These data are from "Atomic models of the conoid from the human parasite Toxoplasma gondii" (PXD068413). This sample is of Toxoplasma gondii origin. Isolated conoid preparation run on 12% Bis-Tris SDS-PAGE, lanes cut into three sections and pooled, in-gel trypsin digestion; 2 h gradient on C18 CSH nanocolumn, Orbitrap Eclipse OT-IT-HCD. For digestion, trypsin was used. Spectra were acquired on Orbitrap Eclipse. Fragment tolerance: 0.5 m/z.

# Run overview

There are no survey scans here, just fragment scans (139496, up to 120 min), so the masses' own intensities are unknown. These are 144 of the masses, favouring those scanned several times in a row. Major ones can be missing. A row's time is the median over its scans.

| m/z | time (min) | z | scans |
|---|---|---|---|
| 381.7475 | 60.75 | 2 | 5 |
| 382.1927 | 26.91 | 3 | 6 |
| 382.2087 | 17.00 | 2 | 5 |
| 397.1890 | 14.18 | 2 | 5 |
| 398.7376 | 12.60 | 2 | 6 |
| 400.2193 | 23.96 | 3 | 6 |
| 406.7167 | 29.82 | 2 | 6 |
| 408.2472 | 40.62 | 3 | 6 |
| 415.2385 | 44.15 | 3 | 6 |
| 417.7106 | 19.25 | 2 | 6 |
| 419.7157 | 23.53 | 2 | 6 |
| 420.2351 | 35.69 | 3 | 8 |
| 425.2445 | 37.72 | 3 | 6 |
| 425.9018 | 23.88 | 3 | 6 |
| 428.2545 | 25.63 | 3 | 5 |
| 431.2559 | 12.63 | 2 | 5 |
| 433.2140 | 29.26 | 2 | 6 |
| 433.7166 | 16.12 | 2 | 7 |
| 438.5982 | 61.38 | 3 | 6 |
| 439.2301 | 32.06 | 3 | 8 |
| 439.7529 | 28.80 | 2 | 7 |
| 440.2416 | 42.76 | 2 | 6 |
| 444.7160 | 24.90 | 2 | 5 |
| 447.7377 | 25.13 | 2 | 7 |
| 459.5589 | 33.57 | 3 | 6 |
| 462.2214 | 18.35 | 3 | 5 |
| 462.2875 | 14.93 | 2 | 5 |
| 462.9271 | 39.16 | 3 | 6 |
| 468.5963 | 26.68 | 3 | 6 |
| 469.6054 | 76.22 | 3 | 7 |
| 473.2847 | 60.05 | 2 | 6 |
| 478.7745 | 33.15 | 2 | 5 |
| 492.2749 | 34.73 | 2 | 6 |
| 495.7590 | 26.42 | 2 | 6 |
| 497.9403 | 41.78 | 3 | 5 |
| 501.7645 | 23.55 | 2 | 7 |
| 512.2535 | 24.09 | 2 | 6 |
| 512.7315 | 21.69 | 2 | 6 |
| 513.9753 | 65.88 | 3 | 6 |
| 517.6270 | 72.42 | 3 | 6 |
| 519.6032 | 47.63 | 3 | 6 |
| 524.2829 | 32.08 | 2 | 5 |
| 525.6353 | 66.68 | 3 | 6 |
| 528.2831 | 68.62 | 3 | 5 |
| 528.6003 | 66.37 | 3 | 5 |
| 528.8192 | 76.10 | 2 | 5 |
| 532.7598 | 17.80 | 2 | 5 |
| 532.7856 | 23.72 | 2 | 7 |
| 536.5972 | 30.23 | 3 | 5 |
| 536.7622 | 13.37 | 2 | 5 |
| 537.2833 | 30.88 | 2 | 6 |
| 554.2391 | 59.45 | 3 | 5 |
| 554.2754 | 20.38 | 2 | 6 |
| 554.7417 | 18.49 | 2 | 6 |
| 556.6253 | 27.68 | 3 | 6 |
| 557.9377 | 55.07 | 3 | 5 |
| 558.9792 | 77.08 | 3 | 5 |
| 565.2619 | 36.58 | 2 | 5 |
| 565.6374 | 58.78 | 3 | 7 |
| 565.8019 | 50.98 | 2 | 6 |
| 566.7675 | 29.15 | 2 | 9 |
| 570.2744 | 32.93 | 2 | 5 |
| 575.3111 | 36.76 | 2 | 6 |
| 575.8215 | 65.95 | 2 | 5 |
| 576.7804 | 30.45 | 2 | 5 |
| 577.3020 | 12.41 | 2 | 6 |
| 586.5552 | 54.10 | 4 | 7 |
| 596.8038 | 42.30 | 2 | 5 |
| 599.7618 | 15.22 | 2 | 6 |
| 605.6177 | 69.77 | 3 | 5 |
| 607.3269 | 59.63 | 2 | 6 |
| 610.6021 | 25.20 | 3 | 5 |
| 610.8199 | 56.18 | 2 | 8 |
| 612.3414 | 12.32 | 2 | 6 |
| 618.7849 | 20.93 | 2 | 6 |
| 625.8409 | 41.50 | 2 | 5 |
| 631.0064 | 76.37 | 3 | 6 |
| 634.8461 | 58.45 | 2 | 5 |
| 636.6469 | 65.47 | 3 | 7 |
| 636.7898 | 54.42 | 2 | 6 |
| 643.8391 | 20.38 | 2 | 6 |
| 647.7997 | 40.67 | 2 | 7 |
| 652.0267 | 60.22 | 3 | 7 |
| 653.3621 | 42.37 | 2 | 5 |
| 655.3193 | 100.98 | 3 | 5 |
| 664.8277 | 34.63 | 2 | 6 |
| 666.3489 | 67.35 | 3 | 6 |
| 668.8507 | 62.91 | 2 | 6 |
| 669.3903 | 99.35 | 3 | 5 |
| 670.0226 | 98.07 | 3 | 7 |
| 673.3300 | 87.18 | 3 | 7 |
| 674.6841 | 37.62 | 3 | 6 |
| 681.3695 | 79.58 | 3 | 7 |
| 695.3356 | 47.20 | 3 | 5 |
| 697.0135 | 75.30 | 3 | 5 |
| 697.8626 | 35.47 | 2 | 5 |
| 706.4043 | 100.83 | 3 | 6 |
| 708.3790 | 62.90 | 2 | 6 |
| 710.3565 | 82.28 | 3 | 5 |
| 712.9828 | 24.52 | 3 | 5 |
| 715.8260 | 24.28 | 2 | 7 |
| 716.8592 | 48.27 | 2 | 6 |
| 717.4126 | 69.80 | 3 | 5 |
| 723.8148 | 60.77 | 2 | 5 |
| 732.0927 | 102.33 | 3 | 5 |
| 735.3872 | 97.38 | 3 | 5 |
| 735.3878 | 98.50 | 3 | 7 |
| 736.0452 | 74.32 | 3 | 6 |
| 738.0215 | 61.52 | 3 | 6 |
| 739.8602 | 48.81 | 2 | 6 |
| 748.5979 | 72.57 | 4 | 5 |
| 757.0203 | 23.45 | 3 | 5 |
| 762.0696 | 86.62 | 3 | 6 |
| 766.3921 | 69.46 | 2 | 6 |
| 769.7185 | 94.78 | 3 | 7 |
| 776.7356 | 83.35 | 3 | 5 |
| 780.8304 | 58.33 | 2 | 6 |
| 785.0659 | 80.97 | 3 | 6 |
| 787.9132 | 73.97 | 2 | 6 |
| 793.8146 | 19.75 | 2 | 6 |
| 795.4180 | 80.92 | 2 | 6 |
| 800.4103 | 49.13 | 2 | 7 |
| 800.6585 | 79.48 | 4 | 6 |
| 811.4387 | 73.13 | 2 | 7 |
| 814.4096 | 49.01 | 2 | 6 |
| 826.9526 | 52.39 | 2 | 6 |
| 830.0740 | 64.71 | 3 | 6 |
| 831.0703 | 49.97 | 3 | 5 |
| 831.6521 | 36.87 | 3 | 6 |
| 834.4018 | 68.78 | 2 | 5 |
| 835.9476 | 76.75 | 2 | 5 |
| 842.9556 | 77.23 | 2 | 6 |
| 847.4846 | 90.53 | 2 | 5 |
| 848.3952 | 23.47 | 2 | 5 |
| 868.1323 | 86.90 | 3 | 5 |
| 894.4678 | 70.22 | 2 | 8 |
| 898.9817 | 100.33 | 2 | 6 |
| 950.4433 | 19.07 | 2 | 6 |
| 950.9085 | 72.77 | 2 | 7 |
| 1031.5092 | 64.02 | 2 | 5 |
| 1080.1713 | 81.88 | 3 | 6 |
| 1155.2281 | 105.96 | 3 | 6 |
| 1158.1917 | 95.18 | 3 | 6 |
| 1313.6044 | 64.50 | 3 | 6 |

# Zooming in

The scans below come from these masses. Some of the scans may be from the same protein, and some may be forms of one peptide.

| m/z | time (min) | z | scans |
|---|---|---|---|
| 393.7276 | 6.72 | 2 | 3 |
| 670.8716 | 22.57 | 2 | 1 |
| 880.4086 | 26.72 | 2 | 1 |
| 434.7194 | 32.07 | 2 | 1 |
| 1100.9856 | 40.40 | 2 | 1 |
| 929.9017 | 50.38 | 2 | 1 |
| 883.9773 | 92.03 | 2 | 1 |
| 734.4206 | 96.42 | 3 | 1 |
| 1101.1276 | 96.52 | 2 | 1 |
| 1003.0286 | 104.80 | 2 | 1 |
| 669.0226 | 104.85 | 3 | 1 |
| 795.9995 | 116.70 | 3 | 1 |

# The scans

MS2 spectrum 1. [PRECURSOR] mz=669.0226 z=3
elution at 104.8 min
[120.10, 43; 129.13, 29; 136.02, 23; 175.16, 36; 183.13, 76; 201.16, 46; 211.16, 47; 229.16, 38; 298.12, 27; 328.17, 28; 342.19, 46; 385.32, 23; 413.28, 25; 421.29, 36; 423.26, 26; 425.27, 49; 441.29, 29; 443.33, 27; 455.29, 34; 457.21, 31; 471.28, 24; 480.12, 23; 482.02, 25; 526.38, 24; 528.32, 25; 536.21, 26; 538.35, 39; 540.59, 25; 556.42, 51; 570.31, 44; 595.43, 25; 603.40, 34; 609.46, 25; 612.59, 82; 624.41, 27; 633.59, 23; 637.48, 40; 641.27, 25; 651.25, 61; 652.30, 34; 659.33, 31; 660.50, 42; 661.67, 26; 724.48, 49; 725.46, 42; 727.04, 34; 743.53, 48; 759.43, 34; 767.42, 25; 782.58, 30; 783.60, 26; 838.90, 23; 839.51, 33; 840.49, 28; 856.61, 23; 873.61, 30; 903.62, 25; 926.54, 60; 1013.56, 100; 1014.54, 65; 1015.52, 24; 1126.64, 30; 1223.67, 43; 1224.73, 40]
Call: EVVDLLLPLSSDSTDFVR
Confidence: 99%
Peak identities:
120.10	Imm-F
175.16	y1
201.16	a2
211.16	b2-H2O or y3++
229.16	b2
328.17	b3
421.29	y3
425.27	b4-H2O
443.33	b4
538.35	b5-H2O
540.59	b10++
556.42	b5
612.59	y11++
637.48	y5
641.27	b12++
724.48	y6
782.58	b7
839.51	y7
926.54	y8
1013.56	y9
1014.54	y9 13C
1126.64	y10
1223.67	y11
1224.73	y11 13C

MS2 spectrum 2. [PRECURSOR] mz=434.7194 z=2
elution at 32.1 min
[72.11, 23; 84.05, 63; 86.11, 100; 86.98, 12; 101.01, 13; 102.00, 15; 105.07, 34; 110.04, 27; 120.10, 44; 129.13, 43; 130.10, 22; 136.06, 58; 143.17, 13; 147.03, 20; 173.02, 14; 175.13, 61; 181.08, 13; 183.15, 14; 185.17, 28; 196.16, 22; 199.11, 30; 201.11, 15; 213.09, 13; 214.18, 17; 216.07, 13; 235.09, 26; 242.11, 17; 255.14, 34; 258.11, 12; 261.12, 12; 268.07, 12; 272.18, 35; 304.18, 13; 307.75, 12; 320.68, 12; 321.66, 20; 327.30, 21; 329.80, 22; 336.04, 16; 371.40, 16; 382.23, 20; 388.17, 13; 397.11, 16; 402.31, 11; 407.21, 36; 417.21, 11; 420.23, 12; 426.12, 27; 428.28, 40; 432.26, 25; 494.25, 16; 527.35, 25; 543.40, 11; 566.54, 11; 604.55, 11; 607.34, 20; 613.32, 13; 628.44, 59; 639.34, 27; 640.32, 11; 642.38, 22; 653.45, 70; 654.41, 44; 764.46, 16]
Call: unassigned

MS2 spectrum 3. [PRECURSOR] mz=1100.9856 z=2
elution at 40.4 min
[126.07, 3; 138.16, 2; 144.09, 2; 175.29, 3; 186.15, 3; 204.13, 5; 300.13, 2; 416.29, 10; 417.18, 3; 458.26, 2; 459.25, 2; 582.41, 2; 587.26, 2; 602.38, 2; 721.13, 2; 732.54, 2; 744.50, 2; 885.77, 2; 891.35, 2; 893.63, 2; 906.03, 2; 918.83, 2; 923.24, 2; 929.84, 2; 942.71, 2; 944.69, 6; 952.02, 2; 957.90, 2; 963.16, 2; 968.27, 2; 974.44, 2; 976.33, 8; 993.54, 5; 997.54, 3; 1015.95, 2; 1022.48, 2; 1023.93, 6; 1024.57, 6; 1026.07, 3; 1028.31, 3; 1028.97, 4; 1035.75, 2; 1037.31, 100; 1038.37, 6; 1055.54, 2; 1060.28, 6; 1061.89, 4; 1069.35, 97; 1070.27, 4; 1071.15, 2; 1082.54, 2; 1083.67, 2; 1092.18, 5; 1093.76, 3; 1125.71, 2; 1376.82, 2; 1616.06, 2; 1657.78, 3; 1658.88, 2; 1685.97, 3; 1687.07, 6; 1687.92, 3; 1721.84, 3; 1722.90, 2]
Call: ADRDESSPYAAM[Oxidation]M[Oxidation]AAADVAAR
Confidence: 90%
Peak identities:
175.29	y1
416.29	y4
417.18	y4 13C
458.26	b4
587.26	b5
602.38	y6
744.50	y8
929.84	y18++
993.54	a9

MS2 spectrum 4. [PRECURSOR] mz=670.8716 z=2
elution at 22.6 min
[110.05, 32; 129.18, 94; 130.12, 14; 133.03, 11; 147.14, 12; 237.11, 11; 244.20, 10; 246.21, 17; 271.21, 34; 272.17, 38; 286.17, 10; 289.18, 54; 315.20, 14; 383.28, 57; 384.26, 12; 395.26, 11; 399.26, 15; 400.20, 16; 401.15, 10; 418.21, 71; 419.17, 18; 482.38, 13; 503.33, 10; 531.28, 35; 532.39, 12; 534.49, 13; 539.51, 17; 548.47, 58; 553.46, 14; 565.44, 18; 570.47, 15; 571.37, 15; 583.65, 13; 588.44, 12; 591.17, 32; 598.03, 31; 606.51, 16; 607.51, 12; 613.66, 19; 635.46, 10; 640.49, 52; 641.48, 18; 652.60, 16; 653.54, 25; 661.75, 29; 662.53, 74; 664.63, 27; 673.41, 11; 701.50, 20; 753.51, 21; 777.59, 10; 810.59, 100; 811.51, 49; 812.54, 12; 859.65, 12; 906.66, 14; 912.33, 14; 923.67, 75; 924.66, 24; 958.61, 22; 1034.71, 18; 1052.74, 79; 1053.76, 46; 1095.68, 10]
Call: C[Carbamidomethyl]KELGISAVHVK
Confidence: 99%
Peak identities:
110.05	Imm-H
129.18	y1-H2O
147.14	y1
246.21	y2
271.21	b2-H2O
272.17	b2-NH3
289.18	b2
383.28	y3
384.26	y3 13C
400.20	b3-H2O
418.21	b3
419.17	b3 13C
482.38	y4
503.33	a4
531.28	b4
532.39	b4 13C
548.47	b10++
553.46	y5
571.37	b5-NH3
588.44	b5
591.17	y11++
598.03	b11++
640.49	y6
641.48	y6 13C
701.50	b6
753.51	y7
810.59	y8
811.51	y8 13C
859.65	b8
906.66	y9-NH3
923.67	y9
924.66	y9 13C
958.61	b9
1034.71	y10-H2O
1052.74	y10
1053.76	y10 13C
1095.68	b10

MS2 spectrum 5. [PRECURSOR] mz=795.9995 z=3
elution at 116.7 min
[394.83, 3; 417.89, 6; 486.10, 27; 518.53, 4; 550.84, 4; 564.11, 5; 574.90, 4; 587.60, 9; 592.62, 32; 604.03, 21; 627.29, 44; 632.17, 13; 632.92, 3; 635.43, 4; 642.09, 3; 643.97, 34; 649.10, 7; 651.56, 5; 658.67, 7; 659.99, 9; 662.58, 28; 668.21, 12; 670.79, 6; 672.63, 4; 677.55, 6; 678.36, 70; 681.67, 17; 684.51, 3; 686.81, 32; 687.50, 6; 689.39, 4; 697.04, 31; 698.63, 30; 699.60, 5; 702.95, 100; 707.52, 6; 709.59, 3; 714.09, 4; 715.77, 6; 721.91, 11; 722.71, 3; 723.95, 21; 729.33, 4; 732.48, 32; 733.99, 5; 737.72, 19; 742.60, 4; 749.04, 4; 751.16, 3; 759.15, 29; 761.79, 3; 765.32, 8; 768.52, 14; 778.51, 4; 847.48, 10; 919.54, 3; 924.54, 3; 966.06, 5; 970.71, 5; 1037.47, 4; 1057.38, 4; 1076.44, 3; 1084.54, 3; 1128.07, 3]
Call: no reliable match

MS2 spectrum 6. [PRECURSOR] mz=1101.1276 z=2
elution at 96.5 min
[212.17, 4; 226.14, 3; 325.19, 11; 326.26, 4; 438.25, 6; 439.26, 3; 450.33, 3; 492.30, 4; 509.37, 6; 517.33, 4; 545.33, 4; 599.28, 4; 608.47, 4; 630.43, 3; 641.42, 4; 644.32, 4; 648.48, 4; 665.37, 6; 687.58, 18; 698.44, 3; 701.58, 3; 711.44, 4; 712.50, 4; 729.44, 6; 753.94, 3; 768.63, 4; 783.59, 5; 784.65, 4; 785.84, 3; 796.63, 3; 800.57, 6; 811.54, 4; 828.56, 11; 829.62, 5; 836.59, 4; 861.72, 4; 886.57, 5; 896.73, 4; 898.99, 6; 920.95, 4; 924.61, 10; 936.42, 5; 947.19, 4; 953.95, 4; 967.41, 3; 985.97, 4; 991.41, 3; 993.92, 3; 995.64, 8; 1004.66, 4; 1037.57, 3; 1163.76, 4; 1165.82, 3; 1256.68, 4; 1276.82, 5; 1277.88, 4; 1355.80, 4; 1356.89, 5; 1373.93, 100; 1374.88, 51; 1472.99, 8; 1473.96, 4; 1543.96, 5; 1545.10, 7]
Call: GYPNLLAVPPLAAPPVVGGSGVR
Confidence: 90%
Peak identities:
517.33	a5
545.33	b5
630.43	a6
641.42	b6-NH3
687.58	y15++
711.44	b7-H2O
729.44	b7
800.57	a8
811.54	b8-NH3
828.56	b8
829.62	b8 13C
924.61	y10
995.64	y11
1004.66	b10-H2O
1276.82	y14
1355.80	y15-H2O
1373.93	y15
1472.99	y16
1473.96	y16 13C
1543.96	y17

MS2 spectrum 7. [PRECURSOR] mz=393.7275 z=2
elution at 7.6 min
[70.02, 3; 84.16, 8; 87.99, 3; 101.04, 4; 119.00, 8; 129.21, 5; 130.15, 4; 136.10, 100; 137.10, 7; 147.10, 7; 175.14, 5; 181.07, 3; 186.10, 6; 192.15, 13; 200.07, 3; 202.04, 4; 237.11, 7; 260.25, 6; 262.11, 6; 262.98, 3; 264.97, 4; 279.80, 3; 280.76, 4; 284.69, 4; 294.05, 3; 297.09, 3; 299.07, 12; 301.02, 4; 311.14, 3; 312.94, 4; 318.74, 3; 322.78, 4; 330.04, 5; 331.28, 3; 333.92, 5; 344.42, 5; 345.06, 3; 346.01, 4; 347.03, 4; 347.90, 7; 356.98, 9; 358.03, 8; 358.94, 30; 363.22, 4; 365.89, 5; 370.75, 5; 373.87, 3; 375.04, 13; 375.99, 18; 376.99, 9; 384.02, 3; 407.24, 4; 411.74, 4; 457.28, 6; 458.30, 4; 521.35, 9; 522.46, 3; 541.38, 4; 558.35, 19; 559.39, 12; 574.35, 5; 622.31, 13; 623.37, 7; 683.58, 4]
Call: unidentified

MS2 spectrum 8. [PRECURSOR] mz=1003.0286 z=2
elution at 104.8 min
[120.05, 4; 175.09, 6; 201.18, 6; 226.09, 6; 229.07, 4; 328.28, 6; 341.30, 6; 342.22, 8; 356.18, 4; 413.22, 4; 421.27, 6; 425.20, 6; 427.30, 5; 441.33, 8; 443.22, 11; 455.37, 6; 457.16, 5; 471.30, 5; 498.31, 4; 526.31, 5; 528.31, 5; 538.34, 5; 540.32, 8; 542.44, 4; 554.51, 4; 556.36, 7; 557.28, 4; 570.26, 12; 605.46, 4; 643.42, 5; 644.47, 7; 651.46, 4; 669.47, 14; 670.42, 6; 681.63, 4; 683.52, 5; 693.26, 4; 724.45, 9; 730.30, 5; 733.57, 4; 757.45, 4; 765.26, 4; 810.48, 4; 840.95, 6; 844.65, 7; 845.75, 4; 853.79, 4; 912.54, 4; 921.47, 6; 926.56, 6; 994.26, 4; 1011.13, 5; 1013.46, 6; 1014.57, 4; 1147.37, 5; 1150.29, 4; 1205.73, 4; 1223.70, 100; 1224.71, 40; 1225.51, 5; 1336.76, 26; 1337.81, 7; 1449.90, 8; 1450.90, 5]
Same neutral mass as scan 1, at another charge and at about the same time. Recurring here: that scan's b4, b5, y1, y3, y6, y8, y9 and y11.
Call: EVVDLLLPLSSDSTDFVR
Confidence: 99%
Peak identities:
175.09	y1
201.18	a2
229.07	b2
328.28	b3
421.27	y3
425.20	b4-H2O
443.22	b4
528.31	a5
538.34	b5-H2O
556.36	b5
651.46	b6-H2O
669.47	b6
670.42	b6 13C
724.45	y6
926.56	y8
994.26	p-H2O++
1013.46	y9
1014.57	y9 13C
1205.73	y11-H2O
1223.70	y11
1224.71	y11 13C
1336.76	y12
1337.81	y12 13C
1449.90	y13
1450.90	y13 13C

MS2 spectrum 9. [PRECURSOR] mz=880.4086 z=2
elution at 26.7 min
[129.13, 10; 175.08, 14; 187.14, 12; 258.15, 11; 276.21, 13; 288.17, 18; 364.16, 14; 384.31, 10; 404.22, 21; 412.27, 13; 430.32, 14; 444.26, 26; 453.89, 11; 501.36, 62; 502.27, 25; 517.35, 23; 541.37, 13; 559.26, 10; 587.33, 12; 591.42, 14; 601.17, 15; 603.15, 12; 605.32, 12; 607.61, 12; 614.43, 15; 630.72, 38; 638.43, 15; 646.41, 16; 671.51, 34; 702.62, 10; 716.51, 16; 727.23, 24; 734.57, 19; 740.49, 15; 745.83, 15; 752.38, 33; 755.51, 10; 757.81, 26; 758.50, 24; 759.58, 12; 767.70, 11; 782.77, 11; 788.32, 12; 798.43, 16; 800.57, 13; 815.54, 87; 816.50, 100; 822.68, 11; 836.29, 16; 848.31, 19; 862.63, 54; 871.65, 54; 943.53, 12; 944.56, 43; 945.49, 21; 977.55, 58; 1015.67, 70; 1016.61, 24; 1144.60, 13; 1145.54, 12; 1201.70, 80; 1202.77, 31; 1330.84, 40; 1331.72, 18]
Call: AATGEEGEAQ[Deamidated]GSGLGPATR
Confidence: 98%
Peak identities:
175.08	y1
276.21	y2
412.27	b5-H2O
430.32	b5
444.26	y4
501.36	y5
502.27	y5 13C
541.37	b6-H2O
559.26	b6
614.43	y6
671.51	y7
740.49	y8-H2O
758.50	y8
759.58	y8 13C
798.43	b9-H2O
815.54	y9
816.50	b9
871.65	p-H2O++
944.56	y10
1015.67	y11
1016.61	y11 13C
1144.60	y12
1145.54	y12 13C
1201.70	y13
1202.77	y13 13C
1330.84	y14
1331.72	y14 13C

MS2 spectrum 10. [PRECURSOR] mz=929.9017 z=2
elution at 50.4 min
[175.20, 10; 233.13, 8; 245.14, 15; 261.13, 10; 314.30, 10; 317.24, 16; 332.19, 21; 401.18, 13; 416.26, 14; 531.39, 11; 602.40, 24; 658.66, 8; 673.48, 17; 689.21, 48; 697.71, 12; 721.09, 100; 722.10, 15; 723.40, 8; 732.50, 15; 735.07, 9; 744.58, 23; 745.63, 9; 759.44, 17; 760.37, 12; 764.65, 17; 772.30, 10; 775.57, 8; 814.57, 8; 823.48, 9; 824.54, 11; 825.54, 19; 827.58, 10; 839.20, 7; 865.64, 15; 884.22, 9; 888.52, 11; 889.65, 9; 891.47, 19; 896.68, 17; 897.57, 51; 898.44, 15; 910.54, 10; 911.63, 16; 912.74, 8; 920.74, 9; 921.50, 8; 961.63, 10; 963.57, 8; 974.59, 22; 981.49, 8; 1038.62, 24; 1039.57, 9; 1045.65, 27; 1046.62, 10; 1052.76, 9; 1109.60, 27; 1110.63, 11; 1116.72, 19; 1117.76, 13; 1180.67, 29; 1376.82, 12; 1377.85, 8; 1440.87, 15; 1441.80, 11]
Against scan 3, this peptide measures about 342.17 Da lighter. The peaks in common include that scan's y1, y4, y6 and y8. Moved by the same mass: scan 3's b5 to 245.14 (b2 here).
Call: DESSPYAAM[Oxidation]M[Oxidation]AAADVAAR
Confidence: 99%
Peak identities:
175.20	y1
245.14	b2
317.24	y3
332.19	b3
401.18	b4-H2O
416.26	y4
531.39	y5
602.40	y6
673.48	y7
721.09	y14++
744.58	y8
745.63	y8 13C
764.65	y15++
891.47	y9
1038.62	y10
1039.57	y10 13C
1109.60	y11
1110.63	y11 13C
1180.67	y12
1440.87	y14
1441.80	y14 13C

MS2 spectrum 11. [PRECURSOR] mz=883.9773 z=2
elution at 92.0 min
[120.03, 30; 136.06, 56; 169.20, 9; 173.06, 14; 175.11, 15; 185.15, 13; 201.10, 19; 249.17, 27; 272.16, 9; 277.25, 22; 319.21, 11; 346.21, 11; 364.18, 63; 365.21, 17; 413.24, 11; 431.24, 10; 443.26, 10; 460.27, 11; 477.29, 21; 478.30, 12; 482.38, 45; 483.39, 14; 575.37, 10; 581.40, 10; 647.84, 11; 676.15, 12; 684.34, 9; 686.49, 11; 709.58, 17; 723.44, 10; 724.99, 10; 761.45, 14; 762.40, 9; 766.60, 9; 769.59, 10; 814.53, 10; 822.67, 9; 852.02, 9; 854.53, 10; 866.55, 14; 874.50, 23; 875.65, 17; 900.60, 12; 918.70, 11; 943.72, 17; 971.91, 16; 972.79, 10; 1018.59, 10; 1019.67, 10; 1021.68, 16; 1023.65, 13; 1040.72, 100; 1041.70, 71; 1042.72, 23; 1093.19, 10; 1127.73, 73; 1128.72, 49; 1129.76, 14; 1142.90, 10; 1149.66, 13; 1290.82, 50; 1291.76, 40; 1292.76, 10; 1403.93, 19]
Call: SLYLYSPSFQVPLPR
Confidence: 99%
Peak identities:
120.03	Imm-F
136.06	Imm-Y
173.06	a2
175.11	y1
201.10	b2
272.16	y2
346.21	b3-H2O
364.18	b3
365.21	b3 13C
477.29	b4
482.38	y4
483.39	y4 13C
581.40	y5
709.58	y6
943.72	y8
1023.65	y9-NH3
1040.72	y9
1041.70	y9 13C
1127.73	y10
1128.72	y10 13C
1290.82	y11
1291.76	y11 13C
1403.93	y12

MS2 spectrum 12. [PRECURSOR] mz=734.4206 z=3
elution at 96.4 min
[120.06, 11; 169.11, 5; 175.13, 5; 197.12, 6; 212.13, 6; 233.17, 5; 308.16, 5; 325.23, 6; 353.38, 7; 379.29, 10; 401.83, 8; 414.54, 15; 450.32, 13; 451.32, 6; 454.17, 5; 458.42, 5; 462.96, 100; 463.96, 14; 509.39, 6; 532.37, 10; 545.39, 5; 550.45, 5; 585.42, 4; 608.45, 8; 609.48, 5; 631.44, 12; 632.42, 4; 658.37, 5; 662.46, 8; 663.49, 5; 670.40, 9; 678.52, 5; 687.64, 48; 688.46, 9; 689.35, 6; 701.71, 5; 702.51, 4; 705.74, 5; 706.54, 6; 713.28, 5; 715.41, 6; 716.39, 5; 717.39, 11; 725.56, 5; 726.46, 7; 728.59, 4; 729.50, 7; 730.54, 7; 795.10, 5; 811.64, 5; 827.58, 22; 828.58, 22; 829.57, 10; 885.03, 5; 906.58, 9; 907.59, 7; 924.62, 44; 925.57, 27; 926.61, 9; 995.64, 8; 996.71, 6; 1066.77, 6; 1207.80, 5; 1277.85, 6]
Same neutral mass as scan 6, in a different charge state and at about the same time. The peaks in common include scan 6's b5, b7, y10, y11 and y15++.
Call: GYPNLLAVPPLAAPPVVGGSGVR
Confidence: 99%
Peak identities:
175.13	y1
414.54	y9++
462.96	y10++
532.37	y6
545.39	b5
631.44	y7
632.42	y7 13C
658.37	b6
678.52	y15-H2O++
687.64	y15++
729.50	b7
827.58	y9
906.58	y10-H2O
924.62	y10
995.64	y11
996.71	y11 13C
1066.77	y12
1277.85	b13

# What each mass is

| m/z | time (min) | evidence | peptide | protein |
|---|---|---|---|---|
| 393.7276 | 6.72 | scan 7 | no label | - |
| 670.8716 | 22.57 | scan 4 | C[Carbamidomethyl]KELGISAVHVK | RPS14 |
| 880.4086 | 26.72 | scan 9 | AATGEEGEAQ[Deamidated]GSGLGPATR | RPS14 |
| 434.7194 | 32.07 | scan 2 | no label | - |
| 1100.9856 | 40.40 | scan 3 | ADRDESSPYAAM[Oxidation]M[Oxidation]AAADVAAR | RPS14 |
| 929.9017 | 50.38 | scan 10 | DESSPYAAM[Oxidation]M[Oxidation]AAADVAAR | RPS14 |
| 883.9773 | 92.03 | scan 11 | SLYLYSPSFQVPLPR | PAF1 |
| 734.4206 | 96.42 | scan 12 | GYPNLLAVPPLAAPPVVGGSGVR | PAF1 |
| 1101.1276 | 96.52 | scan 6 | GYPNLLAVPPLAAPPVVGGSGVR | PAF1 |
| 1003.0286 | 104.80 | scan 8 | EVVDLLLPLSSDSTDFVR | Proteasome/cyclosome repeat-containing protein (S8F830) |
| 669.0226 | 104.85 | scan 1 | EVVDLLLPLSSDSTDFVR | Proteasome/cyclosome repeat-containing protein (S8F830) |
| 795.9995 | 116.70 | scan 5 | no label | - |

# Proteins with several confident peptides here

- Scans 3, 4, 9 and 10: 4 peptides of Ribosomal protein RPS14 (RPS14, A0A125YXW1). These scans cover residues 9-27 and 69-101 of its 156 residues.
- Scans 6, 11 and 12: 2 peptides of RNA polymerase II associated Paf1 complex component PAF1 (PAF1, A0A125YK22). These scans cover residues 47-61 and 148-170 of its 578 residues.